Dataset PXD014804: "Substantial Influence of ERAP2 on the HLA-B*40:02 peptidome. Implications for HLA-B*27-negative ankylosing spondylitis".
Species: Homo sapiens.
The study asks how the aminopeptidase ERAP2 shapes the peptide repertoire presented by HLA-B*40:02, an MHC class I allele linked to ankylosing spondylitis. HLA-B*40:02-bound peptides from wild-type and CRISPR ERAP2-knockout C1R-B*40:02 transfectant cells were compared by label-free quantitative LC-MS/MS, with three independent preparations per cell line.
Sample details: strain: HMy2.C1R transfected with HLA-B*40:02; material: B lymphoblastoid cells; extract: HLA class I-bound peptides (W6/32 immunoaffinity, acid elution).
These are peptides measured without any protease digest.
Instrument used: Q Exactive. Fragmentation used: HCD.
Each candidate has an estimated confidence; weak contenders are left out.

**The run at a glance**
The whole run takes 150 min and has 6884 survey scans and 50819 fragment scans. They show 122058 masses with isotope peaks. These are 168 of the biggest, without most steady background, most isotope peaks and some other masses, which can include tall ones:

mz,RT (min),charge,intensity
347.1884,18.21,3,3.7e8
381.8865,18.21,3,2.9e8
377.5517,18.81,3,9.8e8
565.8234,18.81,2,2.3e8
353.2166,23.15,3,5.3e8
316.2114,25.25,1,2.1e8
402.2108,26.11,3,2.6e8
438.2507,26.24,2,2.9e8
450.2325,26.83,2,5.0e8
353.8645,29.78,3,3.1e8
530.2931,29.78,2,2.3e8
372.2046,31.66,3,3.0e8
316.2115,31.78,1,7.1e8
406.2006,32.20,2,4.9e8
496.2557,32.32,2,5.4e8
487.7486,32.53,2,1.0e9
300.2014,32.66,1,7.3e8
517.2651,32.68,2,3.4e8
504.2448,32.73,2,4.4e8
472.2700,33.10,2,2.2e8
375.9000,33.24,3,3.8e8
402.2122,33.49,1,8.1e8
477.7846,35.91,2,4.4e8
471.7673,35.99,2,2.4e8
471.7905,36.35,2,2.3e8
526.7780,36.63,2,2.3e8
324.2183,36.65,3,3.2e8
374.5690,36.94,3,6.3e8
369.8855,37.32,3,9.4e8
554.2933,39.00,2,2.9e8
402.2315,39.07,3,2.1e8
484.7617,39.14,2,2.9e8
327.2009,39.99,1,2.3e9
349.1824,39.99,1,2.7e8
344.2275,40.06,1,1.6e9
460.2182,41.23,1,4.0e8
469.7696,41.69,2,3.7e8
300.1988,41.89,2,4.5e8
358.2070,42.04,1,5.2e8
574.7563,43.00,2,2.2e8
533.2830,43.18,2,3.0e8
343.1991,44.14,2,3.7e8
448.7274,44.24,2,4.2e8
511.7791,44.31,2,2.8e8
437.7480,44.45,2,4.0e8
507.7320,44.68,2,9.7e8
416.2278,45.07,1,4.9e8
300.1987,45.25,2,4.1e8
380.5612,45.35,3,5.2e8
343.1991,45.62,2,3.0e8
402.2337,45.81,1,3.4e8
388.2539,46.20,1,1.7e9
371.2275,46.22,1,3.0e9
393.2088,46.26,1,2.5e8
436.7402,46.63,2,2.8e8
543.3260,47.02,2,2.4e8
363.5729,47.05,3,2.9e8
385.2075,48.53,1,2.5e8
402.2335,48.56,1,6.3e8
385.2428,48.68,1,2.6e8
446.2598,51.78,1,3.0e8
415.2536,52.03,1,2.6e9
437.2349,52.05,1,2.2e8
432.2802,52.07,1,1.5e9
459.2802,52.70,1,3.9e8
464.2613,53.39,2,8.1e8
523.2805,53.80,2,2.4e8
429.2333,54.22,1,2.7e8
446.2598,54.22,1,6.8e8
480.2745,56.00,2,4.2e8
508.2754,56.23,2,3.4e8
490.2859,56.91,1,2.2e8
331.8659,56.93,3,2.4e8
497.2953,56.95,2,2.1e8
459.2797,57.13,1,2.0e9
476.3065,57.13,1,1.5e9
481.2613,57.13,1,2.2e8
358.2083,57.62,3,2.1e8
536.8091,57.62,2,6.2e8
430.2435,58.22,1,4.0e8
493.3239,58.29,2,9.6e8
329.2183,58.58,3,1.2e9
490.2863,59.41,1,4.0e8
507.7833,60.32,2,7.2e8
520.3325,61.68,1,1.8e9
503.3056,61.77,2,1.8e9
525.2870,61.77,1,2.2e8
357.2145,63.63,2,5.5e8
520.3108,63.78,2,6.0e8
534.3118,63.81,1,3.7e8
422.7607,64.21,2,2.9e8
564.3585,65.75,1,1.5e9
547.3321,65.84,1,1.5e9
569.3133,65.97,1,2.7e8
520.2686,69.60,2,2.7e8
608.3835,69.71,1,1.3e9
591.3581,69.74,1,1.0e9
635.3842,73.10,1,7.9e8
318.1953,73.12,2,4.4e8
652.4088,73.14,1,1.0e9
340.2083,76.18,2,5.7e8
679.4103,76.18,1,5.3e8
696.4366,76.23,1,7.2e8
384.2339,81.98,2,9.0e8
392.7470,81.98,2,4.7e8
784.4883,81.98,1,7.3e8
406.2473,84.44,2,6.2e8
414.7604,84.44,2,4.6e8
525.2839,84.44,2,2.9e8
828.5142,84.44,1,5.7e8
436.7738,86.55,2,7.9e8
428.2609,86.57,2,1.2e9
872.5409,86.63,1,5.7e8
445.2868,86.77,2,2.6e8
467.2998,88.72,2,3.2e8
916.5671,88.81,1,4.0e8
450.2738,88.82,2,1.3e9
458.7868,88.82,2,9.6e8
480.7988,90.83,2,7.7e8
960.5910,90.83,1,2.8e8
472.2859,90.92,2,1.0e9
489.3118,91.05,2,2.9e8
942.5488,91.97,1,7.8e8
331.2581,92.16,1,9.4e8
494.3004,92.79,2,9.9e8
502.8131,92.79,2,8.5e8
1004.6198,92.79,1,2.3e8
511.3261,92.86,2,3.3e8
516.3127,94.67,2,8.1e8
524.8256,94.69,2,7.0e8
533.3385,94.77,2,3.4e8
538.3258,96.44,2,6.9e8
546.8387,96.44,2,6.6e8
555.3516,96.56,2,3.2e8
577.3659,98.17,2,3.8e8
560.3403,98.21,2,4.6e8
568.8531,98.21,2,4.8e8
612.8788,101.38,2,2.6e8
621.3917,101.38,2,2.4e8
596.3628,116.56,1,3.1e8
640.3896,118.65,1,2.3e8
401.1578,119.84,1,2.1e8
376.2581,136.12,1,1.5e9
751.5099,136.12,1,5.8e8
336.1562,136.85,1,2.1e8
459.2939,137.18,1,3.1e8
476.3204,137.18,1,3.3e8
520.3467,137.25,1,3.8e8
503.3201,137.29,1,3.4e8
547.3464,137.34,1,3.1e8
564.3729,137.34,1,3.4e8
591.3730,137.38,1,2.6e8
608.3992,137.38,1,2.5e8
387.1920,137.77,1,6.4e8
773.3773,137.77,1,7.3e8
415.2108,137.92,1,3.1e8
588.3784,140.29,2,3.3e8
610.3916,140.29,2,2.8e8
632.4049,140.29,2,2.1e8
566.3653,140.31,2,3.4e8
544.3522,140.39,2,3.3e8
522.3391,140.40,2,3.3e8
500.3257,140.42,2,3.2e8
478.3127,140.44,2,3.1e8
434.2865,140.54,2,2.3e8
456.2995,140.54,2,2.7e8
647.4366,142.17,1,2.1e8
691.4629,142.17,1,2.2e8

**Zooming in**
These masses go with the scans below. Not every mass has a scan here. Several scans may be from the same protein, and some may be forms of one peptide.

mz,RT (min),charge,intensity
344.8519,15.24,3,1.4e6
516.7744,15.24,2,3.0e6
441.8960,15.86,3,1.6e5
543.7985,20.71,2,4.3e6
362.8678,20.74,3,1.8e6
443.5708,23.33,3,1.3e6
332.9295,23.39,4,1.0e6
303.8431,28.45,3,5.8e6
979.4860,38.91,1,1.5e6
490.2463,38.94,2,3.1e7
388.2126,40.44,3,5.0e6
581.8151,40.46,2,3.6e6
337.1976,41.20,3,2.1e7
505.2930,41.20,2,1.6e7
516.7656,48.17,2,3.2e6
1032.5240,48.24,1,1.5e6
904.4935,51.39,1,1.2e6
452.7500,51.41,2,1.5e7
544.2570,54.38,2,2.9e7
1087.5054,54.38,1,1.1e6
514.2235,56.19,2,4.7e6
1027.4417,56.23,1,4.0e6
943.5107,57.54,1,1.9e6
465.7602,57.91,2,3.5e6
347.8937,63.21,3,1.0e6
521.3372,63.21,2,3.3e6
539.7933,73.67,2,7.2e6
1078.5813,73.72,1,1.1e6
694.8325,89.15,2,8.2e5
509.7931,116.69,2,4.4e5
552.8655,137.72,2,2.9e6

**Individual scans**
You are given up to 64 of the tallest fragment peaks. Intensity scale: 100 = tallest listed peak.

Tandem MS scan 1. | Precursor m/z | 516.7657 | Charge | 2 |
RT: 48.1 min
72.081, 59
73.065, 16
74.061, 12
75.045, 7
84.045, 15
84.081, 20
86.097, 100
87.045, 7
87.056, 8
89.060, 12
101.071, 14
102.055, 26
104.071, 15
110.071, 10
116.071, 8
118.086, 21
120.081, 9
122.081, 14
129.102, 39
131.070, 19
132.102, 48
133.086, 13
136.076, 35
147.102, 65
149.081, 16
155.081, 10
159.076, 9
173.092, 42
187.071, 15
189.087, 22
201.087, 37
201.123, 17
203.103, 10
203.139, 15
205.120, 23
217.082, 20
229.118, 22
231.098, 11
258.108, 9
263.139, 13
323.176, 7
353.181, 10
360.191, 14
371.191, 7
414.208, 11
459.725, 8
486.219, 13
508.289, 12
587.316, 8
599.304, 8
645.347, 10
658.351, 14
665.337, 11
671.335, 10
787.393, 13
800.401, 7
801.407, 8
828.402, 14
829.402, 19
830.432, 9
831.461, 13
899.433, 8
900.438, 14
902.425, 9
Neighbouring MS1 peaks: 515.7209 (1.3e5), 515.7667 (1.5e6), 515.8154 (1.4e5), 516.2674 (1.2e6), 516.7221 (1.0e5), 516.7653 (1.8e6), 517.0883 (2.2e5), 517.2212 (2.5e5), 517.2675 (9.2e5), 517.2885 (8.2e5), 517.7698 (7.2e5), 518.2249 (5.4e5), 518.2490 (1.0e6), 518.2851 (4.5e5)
Assignment: VEQEIQTSV - 98%
Source protein: Nuclear pore complex protein Nup107 (NUP107, P57740)
Ion assignments: 86.10: immonium L/I, 72.08: immonium V, 102.06: immonium E, 205.12: y2, 229.12: b2, 118.09: y1, 201.12: a2, 84.05: immonium E-H2O, 101.07: immonium Q, 828.40: b7, 486.22: b4, 74.06: immonium T, 353.18: QEI-H2O internal, 599.30: b5, 371.19: QEI internal

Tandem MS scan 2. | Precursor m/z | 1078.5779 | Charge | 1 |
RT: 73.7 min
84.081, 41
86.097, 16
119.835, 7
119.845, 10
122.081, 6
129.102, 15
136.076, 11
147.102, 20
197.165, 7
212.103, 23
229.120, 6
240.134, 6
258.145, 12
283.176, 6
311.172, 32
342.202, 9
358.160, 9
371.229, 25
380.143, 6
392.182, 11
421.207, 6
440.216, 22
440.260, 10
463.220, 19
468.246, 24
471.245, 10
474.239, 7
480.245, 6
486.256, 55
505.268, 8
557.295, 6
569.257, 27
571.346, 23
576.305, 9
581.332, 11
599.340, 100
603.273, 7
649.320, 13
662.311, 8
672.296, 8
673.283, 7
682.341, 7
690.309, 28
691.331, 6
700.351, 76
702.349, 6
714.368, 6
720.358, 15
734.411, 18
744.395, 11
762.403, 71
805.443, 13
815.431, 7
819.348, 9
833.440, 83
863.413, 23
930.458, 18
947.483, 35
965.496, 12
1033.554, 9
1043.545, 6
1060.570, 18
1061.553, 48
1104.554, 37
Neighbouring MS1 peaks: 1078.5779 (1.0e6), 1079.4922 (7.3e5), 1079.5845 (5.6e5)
Assignment: KEIDIYANL - 99%
Source protein: UPF0547 protein C16orf87 (C16orf87, Q6PH81)
Ion assignments: 599.34: b5, 833.44: b7, 762.40: b6, 486.26: b4, 1061.55: prec-NH3, 84.08: immonium K-NH3, 947.48: b8, 371.23: b3, 468.25: b4-H2O, 571.35: a5, 463.22: y4-NH3, 734.41: a6, 1060.57: prec-H2O, 930.46: b8-NH3, 86.10: immonium L/I, 805.44: a7, 258.15: b2, 581.33: b5-H2O, 136.08: immonium Y, 744.40: b6-H2O, 392.18: DIY internal, 471.25: EIDI internal, 576.31: y5-NH3, 342.20: IDI internal, 358.16: EID internal, 505.27: IDIY internal, 815.43: b7-H2O, 480.25: y4, 229.12: ID internal, 691.33: y6-NH3
Probable co-eluting peptide: SEYPNVEEL [z=1] - 380.14: b3, 690.31: b6, 700.35: y6, 819.35: b7, 863.41: y7

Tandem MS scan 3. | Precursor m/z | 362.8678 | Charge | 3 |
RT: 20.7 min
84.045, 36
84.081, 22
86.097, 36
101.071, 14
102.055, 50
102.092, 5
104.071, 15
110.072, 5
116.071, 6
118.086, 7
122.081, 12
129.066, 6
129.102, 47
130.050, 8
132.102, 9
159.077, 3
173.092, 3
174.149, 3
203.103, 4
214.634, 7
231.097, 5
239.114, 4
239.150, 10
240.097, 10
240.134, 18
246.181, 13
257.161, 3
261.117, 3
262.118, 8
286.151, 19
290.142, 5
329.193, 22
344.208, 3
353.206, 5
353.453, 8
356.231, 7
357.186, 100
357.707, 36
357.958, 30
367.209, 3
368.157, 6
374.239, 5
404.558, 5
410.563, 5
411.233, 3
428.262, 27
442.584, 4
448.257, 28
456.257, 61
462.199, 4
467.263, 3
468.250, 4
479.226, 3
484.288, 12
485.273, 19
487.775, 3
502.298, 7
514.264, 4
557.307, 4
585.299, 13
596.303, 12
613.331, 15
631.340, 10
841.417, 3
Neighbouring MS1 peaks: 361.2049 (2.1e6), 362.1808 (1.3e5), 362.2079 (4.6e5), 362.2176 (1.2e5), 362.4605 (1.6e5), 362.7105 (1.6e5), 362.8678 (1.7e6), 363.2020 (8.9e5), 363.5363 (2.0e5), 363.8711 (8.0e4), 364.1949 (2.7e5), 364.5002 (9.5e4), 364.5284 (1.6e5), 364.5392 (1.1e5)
Assignment: REAVEQQKV - 99%
Source protein: Ribosome-binding protein 1 (RRBP1, Q9P2E9)
Ion assignments: 357.19: b3, 456.26: b4, 102.06: immonium E, 84.05: immonium E-H2O, 428.26: a4, 84.08: immonium K-NH3, 329.19: a3, 485.27: y4-NH3, 286.15: b2, 613.33: y5-H2O, 101.07: immonium Q, 585.30: b5, 246.18: y2, 484.29: y4-H2O, 631.34: y5, 356.23: y3-H2O, 118.09: y1, 502.30: y4, 374.24: y3, 514.26: EQQK internal, 557.31: a5, 841.42: b7

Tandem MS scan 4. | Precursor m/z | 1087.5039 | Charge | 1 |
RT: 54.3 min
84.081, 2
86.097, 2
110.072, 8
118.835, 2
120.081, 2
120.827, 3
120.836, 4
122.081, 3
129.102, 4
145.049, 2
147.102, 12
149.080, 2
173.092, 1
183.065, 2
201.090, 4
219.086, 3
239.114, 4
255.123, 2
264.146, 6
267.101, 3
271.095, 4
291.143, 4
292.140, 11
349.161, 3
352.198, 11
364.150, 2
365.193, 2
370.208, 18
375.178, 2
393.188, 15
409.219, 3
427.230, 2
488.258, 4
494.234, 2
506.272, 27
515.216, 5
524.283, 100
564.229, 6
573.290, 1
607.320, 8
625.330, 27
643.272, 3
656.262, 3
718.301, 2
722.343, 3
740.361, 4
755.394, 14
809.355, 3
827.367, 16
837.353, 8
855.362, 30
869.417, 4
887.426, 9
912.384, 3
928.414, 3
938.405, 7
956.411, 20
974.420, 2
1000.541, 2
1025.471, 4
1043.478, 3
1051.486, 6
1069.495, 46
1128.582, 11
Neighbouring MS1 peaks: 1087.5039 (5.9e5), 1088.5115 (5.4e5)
Assignment: AEFDTPGHTL - 99%
Source protein: Beta-hexosaminidase subunit alpha (HEXA, P06865)
Ion assignments: 524.28: y5, 1069.50: prec-H2O, 855.36: b8, 625.33: y6, 506.27: y5-H2O, 956.41: b9, 370.21: y3, 827.37: a8, 393.19: TPGH internal, 352.20: y3-H2O, 292.14: PGH internal, 887.43: y8, 607.32: y6-H2O, 110.07: immonium H, 837.35: b8-H2O, 938.41: b9-H2O, 564.23: b5, 239.11: HT internal, 740.36: y7, 201.09: b2, 869.42: y8-H2O, 722.34: y7-H2O, 928.41: a9, 643.27: b6-H2O, 409.22: y4-H2O, 427.23: y4, 364.15: FDT internal, 718.30: b7, 120.08: immonium F, 86.10: immonium L/I, 173.09: a2

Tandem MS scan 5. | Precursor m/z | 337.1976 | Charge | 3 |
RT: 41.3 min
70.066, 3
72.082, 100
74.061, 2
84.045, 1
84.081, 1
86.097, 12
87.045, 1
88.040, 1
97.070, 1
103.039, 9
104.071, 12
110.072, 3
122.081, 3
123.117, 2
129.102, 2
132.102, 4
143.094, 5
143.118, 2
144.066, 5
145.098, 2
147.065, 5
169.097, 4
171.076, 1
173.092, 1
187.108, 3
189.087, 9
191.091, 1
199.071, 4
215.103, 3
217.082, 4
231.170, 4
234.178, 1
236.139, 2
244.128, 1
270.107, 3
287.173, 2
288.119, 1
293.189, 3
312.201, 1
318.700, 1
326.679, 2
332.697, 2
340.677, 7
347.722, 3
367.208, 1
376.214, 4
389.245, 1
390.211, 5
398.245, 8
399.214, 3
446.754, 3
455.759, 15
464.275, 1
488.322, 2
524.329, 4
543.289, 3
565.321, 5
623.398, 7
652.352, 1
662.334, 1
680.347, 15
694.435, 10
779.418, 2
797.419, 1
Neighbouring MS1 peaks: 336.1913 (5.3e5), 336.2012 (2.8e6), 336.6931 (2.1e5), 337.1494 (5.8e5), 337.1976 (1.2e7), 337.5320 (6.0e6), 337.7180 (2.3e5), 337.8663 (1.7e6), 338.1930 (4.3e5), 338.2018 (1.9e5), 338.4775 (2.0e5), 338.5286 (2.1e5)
Assignment: VDTAVRHVL - 99%
Source protein: Small ribosomal subunit protein uS3 (RPS3, P23396)
Ion assignments: 72.08: immonium V, 455.76: y8^2+, 86.10: immonium L/I, 694.44: y6, 189.09: DT-CO internal, 398.25: y7^2+, 623.40: y5, 390.21: b7^2+, 231.17: y2, 217.08: DT internal, 524.33: y4, 132.10: y1, 199.07: DT-H2O internal, 187.11: a2, 446.75: y8-H2O^2+, 270.11: DTA-H2O internal, 110.07: immonium H, 215.10: b2, 347.72: y6^2+, 779.42: b7, 74.06: immonium T, 145.10: TA-CO internal, 173.09: TA internal, 88.04: immonium D, 464.28: AVRH internal, 312.20: y5^2+, 288.12: DTA internal

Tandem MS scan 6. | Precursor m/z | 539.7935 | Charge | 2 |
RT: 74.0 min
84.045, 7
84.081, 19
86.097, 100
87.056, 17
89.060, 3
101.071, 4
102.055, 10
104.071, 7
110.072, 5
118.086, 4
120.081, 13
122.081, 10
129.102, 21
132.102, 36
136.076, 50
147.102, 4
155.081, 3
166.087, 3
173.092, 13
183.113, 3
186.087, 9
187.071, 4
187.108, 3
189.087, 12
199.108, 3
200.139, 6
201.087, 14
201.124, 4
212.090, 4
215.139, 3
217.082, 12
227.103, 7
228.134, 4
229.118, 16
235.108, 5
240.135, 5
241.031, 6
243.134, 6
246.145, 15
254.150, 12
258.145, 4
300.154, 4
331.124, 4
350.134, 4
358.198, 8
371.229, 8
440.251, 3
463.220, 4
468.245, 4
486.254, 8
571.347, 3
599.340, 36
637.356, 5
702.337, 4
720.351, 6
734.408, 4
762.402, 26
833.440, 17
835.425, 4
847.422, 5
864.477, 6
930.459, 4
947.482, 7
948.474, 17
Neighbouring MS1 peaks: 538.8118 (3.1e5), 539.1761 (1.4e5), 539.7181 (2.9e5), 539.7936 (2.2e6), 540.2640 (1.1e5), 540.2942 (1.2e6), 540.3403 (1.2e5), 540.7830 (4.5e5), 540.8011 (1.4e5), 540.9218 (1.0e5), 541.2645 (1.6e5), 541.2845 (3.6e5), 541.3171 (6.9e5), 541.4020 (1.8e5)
Same neutral mass as scan 2, at another charge and at about the same time. Shared peaks include scan 2's b2, b3, b4, b5, b6, b7 and b8.
Assignment: KEIDIYANL - 99%
Source protein: UPF0547 protein C16orf87 (C16orf87, Q6PH81)
Ion assignments: 86.10: immonium L/I, 136.08: immonium Y, 132.10: y1, 599.34: b5, 762.40: b6, 84.08: immonium K-NH3, 87.06: immonium N, 833.44: b7, 229.12: y2-NH3, 246.15: y2, 102.06: immonium E, 186.09: AN internal, 486.25: b4, 371.23: b3, 84.05: immonium E-H2O, 947.48: b8, 243.13: EI internal, 240.14: b2-H2O, 235.11: YA internal, 258.15: b2, 463.22: y4-NH3, 228.13: y2-H2O, 468.25: b4-H2O, 300.15: y3-NH3, 930.46: b8-NH3, 734.41: a6, 215.14: EI-CO internal, 571.35: a5

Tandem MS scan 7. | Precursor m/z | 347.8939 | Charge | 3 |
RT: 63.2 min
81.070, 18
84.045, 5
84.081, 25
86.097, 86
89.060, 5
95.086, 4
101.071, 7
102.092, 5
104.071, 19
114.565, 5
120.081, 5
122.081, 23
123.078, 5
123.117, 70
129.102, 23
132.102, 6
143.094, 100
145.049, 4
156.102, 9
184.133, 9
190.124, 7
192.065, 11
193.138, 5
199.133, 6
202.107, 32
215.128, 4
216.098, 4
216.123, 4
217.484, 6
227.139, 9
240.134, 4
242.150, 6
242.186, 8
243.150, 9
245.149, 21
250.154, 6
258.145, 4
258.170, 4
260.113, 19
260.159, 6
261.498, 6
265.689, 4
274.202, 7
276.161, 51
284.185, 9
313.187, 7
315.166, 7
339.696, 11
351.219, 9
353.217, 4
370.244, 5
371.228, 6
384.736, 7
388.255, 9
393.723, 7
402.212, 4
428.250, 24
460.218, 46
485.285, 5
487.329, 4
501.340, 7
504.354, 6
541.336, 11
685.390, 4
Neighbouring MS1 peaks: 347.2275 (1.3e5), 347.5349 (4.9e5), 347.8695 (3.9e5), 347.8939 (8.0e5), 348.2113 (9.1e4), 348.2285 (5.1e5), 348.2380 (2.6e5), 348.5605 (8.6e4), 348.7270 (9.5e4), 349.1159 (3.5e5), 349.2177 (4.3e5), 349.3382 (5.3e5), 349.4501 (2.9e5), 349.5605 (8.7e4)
Assignment: KEIGLLKQL - 99%
Source protein: Serine/threonine-protein kinase Nek6 (NEK6, Q9HC98)
Ion assignments: 86.10: immonium L/I, 84.08: immonium K-NH3, 428.25: b4, 541.34: b5, 388.26: y3, 101.07: immonium Q, 501.34: y4, 371.23: b3, 260.16: y2, 242.15: y2-H2O, 132.10: y1, 84.05: immonium E-H2O, 370.24: y3-H2O, 353.22: b3-H2O, 240.13: b2-H2O, 258.15: b2

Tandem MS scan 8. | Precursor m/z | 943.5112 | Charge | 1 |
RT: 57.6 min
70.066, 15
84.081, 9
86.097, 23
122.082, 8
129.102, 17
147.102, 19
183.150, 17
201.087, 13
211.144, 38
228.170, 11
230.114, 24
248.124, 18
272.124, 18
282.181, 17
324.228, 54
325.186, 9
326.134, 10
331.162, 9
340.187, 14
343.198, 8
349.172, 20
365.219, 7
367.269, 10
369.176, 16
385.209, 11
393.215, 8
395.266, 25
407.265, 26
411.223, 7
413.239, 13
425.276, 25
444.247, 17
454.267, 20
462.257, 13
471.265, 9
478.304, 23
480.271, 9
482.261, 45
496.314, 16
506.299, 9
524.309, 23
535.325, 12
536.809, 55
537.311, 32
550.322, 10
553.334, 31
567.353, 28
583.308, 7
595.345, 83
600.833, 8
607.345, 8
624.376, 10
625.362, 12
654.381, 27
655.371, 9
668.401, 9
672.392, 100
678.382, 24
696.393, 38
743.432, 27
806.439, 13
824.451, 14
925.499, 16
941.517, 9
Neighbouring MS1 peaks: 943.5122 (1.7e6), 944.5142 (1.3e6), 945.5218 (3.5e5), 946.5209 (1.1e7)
Assignment: AEAPLLTQT - 99%
Source protein: Sodium channel modifier 1 (SCNM1, Q9BWG6)
Ion assignments: 672.39: y6, 595.35: b6, 324.23: PLL internal, 482.26: b5, 696.39: b7, 211.14: PL internal, 553.33: PLLTQ internal, 567.35: a6, 743.43: y7, 654.38: y6-H2O, 425.28: PLLT internal, 395.27: APLL internal, 678.38: b7-H2O, 230.11: y2-H2O, 86.10: immonium L/I, 454.27: a5, 349.17: y3, 248.12: y2, 272.12: b3, 444.25: y4-H2O, 183.15: PL-CO internal, 282.18: APL internal, 925.50: prec-H2O, 369.18: b4, 70.07: immonium P, 824.45: b8, 462.26: y4, 806.44: b8-H2O, 201.09: b2, 655.37: y6-NH3, 325.19: LTQ-H2O internal, 668.40: a7, 331.16: y3-H2O, 343.20: LTQ internal, 411.22: EAPL internal

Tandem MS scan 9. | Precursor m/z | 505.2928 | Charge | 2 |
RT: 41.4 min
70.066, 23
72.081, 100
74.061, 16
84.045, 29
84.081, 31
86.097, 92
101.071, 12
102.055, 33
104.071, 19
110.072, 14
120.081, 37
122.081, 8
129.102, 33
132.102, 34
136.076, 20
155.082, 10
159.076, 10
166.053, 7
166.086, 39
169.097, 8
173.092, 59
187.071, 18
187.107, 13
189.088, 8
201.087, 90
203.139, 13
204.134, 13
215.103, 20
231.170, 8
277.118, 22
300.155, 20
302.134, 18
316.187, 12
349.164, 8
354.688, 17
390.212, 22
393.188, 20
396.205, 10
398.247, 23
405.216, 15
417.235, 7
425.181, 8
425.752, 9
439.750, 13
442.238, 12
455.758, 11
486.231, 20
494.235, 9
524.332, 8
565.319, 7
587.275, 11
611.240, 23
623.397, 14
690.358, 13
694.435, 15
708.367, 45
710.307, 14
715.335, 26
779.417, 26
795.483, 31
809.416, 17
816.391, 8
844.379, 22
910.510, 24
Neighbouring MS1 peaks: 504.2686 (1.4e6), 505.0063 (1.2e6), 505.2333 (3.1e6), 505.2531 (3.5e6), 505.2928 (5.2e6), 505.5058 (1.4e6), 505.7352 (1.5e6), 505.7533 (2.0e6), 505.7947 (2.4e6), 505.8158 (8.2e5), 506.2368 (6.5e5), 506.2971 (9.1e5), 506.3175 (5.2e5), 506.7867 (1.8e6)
The same neutral mass as scan 5, at another charge and at about the same time. The peaks in common include that scan's b7^2+, y1, y2, y4, y5, y6, y7^2+ and y8^2+.
Assignment: VDTAVRHVL - 99%
Source protein: Small ribosomal subunit protein uS3 (RPS3, P23396)
Ion assignments: 72.08: immonium V, 86.10: immonium L/I, 132.10: y1, 795.48: y7, 779.42: b7, 910.51: y8, 398.25: y7^2+, 390.21: b7^2+, 215.10: b2, 74.06: immonium T, 694.44: y6, 110.07: immonium H, 623.40: y5, 187.11: a2, 439.75: b8^2+, 455.76: y8^2+, 524.33: y4, 231.17: y2

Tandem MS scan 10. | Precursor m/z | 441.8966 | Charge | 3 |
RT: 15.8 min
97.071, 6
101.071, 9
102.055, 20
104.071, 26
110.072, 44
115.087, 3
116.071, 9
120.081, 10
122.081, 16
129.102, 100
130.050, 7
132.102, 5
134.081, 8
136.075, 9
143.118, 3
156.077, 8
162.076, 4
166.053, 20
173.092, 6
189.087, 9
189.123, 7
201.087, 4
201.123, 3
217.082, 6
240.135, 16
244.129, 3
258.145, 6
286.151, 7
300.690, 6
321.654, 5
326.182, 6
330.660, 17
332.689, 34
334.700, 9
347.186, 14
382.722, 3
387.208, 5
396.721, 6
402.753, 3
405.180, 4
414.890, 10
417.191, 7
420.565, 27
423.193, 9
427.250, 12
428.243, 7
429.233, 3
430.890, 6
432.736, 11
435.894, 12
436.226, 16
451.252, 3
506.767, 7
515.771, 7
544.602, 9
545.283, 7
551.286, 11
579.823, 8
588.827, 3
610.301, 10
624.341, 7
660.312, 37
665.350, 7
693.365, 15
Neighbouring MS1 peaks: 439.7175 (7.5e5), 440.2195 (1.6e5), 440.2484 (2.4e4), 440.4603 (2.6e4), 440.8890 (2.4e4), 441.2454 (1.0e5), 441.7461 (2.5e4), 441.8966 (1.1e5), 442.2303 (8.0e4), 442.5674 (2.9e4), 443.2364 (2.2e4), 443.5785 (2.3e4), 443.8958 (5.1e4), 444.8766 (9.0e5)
Assignment: REMKDLKEKM(+15.99) - 99%
Source protein: Structural maintenance of chromosomes protein 1A (SMC1A, Q14683)
Ion assignments: 660.31: b5, 332.69: y5^2+, 420.57: prec-CH4SO^3+, 102.06: immonium E, 166.05: y1, 330.66: b5^2+, 436.23: prec-NH3^3+, 435.89: prec-H2O^3+, 551.29: y4, 423.19: y3, 579.82: b9^2+, 286.15: b2, 417.19: b3, 545.28: b4, 506.77: b8-H2O^2+, 515.77: b8^2+, 300.69: y5-CH4SO^2+, 387.21: b6^2+, 321.65: b5-H2O^2+, 405.18: y3-H2O, 451.25: b7^2+

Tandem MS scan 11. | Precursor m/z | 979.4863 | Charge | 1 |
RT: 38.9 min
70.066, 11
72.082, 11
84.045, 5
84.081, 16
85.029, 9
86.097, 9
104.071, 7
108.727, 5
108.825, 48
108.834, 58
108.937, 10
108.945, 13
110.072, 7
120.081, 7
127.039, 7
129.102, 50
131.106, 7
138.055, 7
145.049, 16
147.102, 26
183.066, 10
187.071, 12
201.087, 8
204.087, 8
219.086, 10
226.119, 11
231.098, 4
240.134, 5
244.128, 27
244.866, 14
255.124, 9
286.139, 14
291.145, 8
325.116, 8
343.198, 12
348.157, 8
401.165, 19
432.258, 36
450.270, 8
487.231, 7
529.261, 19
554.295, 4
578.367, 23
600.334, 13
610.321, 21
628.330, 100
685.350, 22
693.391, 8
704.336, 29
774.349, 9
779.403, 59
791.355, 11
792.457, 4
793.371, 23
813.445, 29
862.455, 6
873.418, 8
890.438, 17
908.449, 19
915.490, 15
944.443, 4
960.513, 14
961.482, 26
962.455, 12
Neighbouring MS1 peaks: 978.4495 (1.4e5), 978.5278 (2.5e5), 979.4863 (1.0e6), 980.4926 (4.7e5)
Assignment: AEFAERSVA - 99%
Source protein: Tropomyosin beta chain (TPM2, P07951) (or a close relative)
Ion assignments: 779.40: y7, 432.26: y4, 704.34: b6, 961.48: prec-H2O, 908.45: y8, 890.44: b8, 962.46: prec-NH3, 72.08: immonium V, 774.35: b7-NH3, 348.16: b3, 201.09: b2, 873.42: b8-NH3, 120.08: immonium F, 84.05: immonium E-H2O

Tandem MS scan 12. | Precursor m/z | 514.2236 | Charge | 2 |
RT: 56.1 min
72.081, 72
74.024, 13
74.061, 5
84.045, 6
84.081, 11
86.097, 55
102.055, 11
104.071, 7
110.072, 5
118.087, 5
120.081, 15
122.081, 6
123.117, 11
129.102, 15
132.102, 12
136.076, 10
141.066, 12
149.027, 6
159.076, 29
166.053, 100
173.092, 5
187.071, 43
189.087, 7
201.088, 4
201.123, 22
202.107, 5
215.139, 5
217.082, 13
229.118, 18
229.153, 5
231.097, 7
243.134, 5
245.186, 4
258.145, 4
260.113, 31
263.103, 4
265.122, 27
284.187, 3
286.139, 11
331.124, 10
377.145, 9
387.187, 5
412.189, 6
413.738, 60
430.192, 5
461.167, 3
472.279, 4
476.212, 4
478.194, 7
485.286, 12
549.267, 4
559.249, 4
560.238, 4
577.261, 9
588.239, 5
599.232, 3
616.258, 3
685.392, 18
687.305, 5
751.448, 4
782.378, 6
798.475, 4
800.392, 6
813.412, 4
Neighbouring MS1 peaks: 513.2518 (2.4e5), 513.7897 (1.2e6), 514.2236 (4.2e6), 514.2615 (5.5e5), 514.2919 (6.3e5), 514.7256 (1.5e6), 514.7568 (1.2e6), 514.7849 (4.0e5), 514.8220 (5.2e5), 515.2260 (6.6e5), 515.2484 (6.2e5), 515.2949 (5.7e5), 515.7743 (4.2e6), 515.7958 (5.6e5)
Assignment: GEVTNDFVM(+15.99) - 99%
Source protein: Large ribosomal subunit protein uL3 (RPL3, P39023)
Ion assignments: 166.05: y1, 72.08: immonium V, 187.07: b2, 159.08: a2, 265.12: y2, 201.12: y2-CH4SO, 120.08: immonium F, 102.06: immonium E, 286.14: b3, 331.12: TND internal, 377.15: NDF internal, 577.26: y5-CH4SO, 478.19: TNDF internal, 412.19: y3, 84.05: immonium E-H2O, 74.06: immonium T, 430.19: VTND internal, 387.19: b4, 258.15: a3, 476.21: NDFV internal, 616.26: b6, 599.23: b6-NH3

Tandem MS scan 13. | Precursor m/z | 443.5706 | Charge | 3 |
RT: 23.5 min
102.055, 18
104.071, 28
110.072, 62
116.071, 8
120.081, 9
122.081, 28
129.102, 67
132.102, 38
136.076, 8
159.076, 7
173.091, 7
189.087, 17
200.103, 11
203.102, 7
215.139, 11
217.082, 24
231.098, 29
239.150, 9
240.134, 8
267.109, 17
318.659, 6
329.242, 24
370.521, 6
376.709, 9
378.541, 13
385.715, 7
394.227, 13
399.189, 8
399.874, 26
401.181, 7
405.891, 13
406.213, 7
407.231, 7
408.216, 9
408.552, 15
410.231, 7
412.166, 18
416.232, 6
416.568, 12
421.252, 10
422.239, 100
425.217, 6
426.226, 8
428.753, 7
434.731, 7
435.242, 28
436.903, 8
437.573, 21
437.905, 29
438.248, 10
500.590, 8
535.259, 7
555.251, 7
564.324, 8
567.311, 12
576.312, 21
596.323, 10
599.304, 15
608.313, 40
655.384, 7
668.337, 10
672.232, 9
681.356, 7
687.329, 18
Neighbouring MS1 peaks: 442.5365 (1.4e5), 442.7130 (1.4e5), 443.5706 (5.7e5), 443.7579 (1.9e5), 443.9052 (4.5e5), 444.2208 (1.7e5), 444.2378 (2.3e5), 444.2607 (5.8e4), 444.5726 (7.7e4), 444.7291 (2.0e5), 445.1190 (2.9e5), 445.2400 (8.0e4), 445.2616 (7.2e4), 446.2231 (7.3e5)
Assignment: HEM(+15.99)EEIRKKL - 99%
Source protein: Structural maintenance of chromosomes protein 1A (SMC1A, Q14683)
Ion assignments: 422.24: prec-CH4SO^3+, 110.07: immonium H, 132.10: y1, 329.24: y5^2+, 102.06: immonium E, 267.11: b2, 599.30: b9^2+, 596.32: y9^2+, 672.23: b5, 564.32: y9-CH4SO^2+, 535.26: b8^2+

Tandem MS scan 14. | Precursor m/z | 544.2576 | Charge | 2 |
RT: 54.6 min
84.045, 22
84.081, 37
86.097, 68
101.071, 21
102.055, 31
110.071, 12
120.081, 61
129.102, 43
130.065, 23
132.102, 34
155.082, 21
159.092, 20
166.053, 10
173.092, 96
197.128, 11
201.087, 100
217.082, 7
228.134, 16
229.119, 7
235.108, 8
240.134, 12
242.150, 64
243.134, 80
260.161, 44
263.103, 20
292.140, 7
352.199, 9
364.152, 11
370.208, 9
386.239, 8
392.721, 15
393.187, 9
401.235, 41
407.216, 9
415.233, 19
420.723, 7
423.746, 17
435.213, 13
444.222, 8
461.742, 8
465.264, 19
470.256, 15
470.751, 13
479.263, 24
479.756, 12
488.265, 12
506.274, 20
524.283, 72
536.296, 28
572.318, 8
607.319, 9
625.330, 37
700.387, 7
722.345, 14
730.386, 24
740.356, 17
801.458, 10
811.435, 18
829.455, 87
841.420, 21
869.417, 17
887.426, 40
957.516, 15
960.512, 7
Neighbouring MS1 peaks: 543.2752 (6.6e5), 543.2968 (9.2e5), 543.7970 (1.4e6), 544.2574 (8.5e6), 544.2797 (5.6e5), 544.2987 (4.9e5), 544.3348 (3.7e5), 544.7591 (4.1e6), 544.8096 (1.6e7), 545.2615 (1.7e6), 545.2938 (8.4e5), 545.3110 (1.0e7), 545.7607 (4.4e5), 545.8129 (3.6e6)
The same neutral mass as scan 4, in a different charge state and at about the same time. The peaks in common include scan 4's b2, y3, y5, y6, y7 and y8.
Assignment: AEFDTPGHTL - 99%
Source protein: Beta-hexosaminidase subunit alpha (HEXA, P06865)
Ion assignments: 201.09: b2, 173.09: a2, 524.28: y5, 86.10: immonium L/I, 120.08: immonium F, 887.43: y8, 625.33: y6, 132.10: y1, 102.06: immonium E, 84.05: immonium E-H2O, 506.27: y5-H2O, 740.36: y7, 869.42: y8-H2O, 722.35: y7-H2O, 435.21: y8-H2O^2+, 110.07: immonium H, 364.15: FDT internal, 370.21: y3, 393.19: TPGH internal, 607.32: y6-H2O, 352.20: y3-H2O, 292.14: PGH internal

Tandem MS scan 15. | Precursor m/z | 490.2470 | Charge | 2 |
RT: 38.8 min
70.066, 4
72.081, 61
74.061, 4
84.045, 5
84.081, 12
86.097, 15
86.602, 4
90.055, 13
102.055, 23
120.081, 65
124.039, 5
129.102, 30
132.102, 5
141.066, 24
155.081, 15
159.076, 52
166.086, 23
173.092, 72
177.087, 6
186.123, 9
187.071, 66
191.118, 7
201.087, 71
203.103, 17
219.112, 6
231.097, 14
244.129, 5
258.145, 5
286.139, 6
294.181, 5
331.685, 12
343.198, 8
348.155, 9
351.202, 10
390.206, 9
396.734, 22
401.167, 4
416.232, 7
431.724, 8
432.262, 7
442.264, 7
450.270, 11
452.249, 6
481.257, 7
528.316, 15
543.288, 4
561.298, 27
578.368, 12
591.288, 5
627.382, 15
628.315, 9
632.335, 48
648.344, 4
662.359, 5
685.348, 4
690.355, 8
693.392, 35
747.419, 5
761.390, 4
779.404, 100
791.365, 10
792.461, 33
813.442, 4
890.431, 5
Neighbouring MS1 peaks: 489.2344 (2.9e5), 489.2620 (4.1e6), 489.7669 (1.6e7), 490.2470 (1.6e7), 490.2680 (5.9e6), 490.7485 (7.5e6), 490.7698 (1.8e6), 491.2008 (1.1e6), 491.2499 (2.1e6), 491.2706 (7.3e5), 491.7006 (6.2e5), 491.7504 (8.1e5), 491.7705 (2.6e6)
The same neutral mass as scan 11, in a different charge state and at about the same time. Recurring here: that scan's b2, b3, b8 and y7.
Assignment: AEFAERSVA - 99%
Source protein: Tropomyosin beta chain (TPM2, P07951) (or a close relative)
Ion assignments: 779.40: y7, 173.09: a2, 201.09: b2, 120.08: immonium F, 72.08: immonium V, 632.34: y6, 561.30: y5, 102.06: immonium E, 90.06: y1, 791.37: b7, 390.21: y7^2+, 348.16: b3, 191.12: FA-CO internal, 219.11: FA internal, 84.05: immonium E-H2O, 890.43: b8, 258.15: y3-H2O, 761.39: y7-H2O, 543.29: y5-H2O
Probable co-eluting peptide: GEVDKVGKF [z=2] - 166.09: y1, 187.07: b2, 286.14: b3, 294.18: y2, 351.20: y3, 401.17: b4, 450.27: y4, 578.37: y5, 685.35: b7, 693.39: y6, 792.46: y7, 813.44: b8

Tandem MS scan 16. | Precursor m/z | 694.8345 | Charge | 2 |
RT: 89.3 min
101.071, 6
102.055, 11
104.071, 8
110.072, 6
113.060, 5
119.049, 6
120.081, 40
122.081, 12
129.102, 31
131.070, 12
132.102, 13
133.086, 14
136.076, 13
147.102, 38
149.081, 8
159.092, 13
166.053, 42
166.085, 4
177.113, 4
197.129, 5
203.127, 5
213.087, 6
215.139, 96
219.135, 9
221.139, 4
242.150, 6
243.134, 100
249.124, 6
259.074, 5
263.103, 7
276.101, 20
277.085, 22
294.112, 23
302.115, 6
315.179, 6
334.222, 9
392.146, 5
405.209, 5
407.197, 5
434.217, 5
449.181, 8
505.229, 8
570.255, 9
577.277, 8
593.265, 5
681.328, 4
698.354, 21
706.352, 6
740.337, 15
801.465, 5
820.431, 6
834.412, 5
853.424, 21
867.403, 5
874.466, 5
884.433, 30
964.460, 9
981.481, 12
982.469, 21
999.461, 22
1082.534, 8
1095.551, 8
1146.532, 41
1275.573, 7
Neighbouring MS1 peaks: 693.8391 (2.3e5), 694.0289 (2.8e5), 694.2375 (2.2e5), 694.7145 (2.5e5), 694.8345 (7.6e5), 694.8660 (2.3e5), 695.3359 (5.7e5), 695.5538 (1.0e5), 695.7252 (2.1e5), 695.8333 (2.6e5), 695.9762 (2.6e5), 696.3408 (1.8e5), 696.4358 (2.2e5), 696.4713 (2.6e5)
Assignment: IEFDWKYIQM(+15.99) - 99%
Source protein: BOS complex subunit TMEM147 (TMEM147, Q9BVK8)
Ion assignments: 243.13: b2, 215.14: a2, 166.05: y1, 1146.53: y8, 120.08: immonium F, 884.43: y6, 294.11: y2, 277.09: y2-NH3, 999.46: y7, 698.35: y5, 982.47: b7, 276.10: y2-H2O, 136.08: immonium Y, 159.09: immonium W, 102.06: immonium E, 964.46: b7-H2O, 570.26: y4, 449.18: FDW internal, 1095.55: b8, 1082.53: y8-CH4SO, 505.23: b4, 577.28: FDWK internal, 263.10: FD internal, 1275.57: y9, 101.07: immonium Q, 315.18: WK internal, 302.12: DW internal, 820.43: y6-CH4SO, 242.15: IQ internal, 867.40: y6-NH3, 407.20: y3, 392.15: EFD internal, 681.33: y5-NH3

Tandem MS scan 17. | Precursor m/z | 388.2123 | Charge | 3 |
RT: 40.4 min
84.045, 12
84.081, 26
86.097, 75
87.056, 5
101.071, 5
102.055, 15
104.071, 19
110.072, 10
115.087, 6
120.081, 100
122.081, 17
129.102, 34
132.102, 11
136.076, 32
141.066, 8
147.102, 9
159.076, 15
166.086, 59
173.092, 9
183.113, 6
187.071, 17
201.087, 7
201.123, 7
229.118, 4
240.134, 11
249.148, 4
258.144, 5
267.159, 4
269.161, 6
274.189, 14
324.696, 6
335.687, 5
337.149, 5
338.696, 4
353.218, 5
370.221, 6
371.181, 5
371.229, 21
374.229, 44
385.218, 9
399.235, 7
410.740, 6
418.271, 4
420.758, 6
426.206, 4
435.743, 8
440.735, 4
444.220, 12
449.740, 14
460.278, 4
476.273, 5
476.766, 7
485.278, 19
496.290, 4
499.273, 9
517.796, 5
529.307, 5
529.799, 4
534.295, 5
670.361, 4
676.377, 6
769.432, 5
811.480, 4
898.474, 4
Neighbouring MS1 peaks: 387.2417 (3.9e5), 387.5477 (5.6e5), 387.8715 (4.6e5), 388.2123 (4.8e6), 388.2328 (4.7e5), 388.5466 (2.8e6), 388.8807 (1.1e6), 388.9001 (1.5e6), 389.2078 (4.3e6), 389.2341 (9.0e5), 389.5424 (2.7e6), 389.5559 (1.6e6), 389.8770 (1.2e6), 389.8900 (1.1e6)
Assignment: GEARKQVEVF - 99%
Source protein: Proteasome activator complex subunit 2 (PSME2, Q9UL46)
Ion assignments: 120.08: immonium F, 166.09: y1, 84.08: immonium K-NH3, 187.07: b2, 159.08: a2, 102.06: immonium E, 449.74: b8^2+, 84.05: immonium E-H2O, 499.27: b9^2+, 385.22: b7^2+, 101.07: immonium Q, 769.43: b7, 335.69: b6^2+, 440.74: b8-H2O^2+, 670.36: b6, 898.47: b8

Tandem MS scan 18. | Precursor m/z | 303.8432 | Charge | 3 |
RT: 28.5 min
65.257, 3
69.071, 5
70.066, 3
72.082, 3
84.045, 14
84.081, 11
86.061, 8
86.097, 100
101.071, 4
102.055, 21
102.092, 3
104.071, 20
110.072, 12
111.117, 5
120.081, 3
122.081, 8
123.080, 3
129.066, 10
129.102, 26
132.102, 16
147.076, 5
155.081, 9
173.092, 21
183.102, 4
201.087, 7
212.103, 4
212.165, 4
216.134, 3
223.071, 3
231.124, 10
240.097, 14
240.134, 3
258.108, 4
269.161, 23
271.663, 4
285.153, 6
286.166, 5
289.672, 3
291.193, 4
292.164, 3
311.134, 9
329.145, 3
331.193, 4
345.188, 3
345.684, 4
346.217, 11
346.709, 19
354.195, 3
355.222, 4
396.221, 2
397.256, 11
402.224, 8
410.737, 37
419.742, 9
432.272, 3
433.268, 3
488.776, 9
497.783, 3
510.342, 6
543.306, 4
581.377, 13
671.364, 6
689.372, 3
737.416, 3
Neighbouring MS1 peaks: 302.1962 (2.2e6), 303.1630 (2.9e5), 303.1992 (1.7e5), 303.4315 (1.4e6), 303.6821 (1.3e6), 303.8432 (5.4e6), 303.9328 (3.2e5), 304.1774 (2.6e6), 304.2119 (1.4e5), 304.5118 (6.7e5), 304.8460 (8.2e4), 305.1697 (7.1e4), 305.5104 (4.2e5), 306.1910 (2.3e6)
Assignment: AEQAIKHL - 65%; or AEQALKHL - 35%
I/L variants: identical fragment masses.
Source protein: eIF5-mimic protein 2 (BZW1, Q7L1Q6) (or a close relative)
Ion assignments (best match): 86.10: immonium L/I, 410.74: y7-H2O^2+, 269.16: y2, 102.06: immonium E, 173.09: a2, 346.71: y6-NH3^2+, 132.10: y1, 240.10: EQ-H2O internal, 84.05: immonium E-H2O, 581.38: y5, 110.07: immonium H, 397.26: y3, 84.08: immonium K-NH3, 419.74: y7^2+, 311.13: b3-H2O, 201.09: b2, 510.34: y4, 101.07: immonium Q, 291.19: y5^2+, 355.22: y6^2+, 258.11: EQ internal, 329.15: b3

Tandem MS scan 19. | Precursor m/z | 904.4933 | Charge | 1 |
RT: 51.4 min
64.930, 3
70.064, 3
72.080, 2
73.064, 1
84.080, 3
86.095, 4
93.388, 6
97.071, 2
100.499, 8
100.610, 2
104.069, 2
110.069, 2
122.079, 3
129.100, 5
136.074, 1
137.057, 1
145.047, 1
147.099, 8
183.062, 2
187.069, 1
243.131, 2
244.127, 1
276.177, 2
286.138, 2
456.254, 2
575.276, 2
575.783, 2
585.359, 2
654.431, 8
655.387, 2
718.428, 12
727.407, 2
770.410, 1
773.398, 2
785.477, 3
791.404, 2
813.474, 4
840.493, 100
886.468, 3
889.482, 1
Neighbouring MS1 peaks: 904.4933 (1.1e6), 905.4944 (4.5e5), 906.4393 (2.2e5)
Assignment: GELRAM(+15.99)VL - 90%
Source protein: Proteasome activator complex subunit 2 (PSME2, Q9UL46)
Ion assignments: 840.49: prec-CH4SO, 718.43: y6, 654.43: y6-CH4SO, 86.10: immonium L/I, 886.47: prec-H2O, 72.08: immonium V, 456.25: b4, 773.40: b7, 187.07: b2

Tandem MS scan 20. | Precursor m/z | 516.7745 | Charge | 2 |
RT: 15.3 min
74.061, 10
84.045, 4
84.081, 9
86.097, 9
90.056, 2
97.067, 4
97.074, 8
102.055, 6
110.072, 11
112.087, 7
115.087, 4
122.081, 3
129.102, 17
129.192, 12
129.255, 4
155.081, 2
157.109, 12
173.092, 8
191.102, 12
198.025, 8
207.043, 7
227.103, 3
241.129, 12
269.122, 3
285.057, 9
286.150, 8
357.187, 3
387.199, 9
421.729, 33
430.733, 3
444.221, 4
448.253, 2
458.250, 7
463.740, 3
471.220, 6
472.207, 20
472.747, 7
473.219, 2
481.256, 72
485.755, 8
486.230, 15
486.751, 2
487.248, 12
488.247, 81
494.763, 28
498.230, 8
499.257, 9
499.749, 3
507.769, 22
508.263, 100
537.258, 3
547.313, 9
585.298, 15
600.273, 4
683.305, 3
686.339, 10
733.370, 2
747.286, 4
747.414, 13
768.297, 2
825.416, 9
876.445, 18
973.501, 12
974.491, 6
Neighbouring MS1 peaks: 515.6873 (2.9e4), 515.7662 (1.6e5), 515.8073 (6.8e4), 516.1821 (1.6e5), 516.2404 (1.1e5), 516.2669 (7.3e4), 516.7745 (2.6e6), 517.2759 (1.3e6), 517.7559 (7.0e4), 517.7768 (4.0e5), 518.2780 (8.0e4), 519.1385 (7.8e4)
Assignment: REAEVTRTA - 99%
Source protein: Nuclear pore complex protein Nup107 (NUP107, P57740)
Ion assignments: 508.26: prec-NH3^2+, 421.73: b7^2+, 507.77: prec-H2O^2+, 876.45: y8, 486.23: b4, 585.30: b5, 747.41: y7, 191.10: y2, 74.06: immonium T, 686.34: b6, 547.31: y5, 825.42: b7-NH3, 286.15: b2, 173.09: y2-H2O, 112.09: immonium R-NH3, 102.06: immonium E, 84.05: immonium E-H2O, 357.19: b3, 269.12: b2-NH3, 463.74: b8-NH3^2+, 448.25: y4, 90.06: y1

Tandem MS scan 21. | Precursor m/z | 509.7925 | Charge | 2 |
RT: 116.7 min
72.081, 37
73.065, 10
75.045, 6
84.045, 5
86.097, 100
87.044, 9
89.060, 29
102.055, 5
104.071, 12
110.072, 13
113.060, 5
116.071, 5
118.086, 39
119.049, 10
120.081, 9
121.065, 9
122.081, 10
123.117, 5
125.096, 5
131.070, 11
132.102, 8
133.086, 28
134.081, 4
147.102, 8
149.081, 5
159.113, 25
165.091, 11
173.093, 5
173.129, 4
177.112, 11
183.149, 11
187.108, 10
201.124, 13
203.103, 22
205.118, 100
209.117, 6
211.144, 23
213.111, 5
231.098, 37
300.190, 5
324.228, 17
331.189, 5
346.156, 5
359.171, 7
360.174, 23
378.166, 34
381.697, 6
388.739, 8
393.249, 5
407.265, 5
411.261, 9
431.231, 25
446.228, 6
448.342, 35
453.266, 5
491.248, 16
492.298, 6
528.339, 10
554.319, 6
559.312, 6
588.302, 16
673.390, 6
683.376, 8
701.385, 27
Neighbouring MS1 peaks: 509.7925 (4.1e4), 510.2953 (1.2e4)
Assignment: TEFLPLLSV - 99%
Source protein: Actin-related protein 2/3 complex subunit 1A (ARPC1A, Q92747)
Ion assignments: 86.10: immonium L/I, 205.12: y2, 118.09: y1, 231.10: b2, 72.08: immonium V, 378.17: b3, 701.39: b6, 211.14: LP internal, 203.10: a2, 324.23: LPL internal, 491.25: b4, 588.30: b5, 201.12: LS internal, 183.15: LP-CO internal, 187.11: y2-H2O, 528.34: y5, 120.08: immonium F, 411.26: PLLS internal, 683.38: b6-H2O, 673.39: a6, 102.06: immonium E, 84.05: immonium E-H2O, 300.19: y3-H2O, 173.13: LS-CO internal

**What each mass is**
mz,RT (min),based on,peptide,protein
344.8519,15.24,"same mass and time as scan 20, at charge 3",REAEVTRTA,NUP107
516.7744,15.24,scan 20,REAEVTRTA,NUP107
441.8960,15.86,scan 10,REMKDLKEKM(+15.99),SMC1A
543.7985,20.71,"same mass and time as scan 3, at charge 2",REAVEQQKV,RRBP1
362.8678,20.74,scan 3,REAVEQQKV,RRBP1
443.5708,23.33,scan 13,HEM(+15.99)EEIRKKL,SMC1A
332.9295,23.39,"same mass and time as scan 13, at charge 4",HEM(+15.99)EEIRKKL,SMC1A
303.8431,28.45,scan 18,AEQAIKHL (I or L uncertain),BZW1 (or a close relative)
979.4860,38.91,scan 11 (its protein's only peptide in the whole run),AEFAERSVA,TPM2 (or a close relative) (rests on one peptide)
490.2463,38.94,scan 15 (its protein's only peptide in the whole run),AEFAERSVA,TPM2 (or a close relative) (rests on one peptide)
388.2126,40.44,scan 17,GEARKQVEVF,PSME2
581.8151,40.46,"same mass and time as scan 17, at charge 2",GEARKQVEVF,PSME2
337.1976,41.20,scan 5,VDTAVRHVL,RPS3
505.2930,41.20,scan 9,VDTAVRHVL,RPS3
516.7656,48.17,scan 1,VEQEIQTSV,NUP107
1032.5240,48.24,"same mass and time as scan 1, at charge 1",VEQEIQTSV,NUP107
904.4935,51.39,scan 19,GELRAM(+15.99)VL,PSME2
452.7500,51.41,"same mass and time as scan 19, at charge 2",GELRAM(+15.99)VL,PSME2
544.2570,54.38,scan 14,AEFDTPGHTL,HEXA
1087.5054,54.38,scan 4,AEFDTPGHTL,HEXA
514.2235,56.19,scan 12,GEVTNDFVM(+15.99),RPL3
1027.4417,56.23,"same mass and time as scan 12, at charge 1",GEVTNDFVM(+15.99),RPL3
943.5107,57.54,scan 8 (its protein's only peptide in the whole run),AEAPLLTQT,SCNM1 (rests on one peptide)
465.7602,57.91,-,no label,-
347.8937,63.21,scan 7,KEIGLLKQL,NEK6
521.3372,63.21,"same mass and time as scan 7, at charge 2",KEIGLLKQL,NEK6
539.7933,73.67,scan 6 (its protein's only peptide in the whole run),KEIDIYANL,C16orf87 (rests on one peptide)
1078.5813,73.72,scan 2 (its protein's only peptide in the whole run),KEIDIYANL,C16orf87 (rests on one peptide)
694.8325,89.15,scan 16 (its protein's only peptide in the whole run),IEFDWKYIQM(+15.99),TMEM147 (rests on one peptide)
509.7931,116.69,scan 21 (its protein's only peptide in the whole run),TEFLPLLSV,ARPC1A (rests on one peptide)
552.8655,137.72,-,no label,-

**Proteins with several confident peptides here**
- Scans 1 and 20: 2 peptides of Nuclear pore complex protein Nup107 (NUP107, P57740). These scans cover residues 15-23 and 461-469 of its 925 residues.
- Scans 10 and 13: 2 peptides of Structural maintenance of chromosomes protein 1A (SMC1A, Q14683). These scans cover residues 760-769 and 889-898 of its 1233 residues.
- Scans 17 and 19: 2 peptides of Proteasome activator complex subunit 2 (PSME2, Q9UL46). These scans cover residues 11-20 and 200-207 of its 239 residues.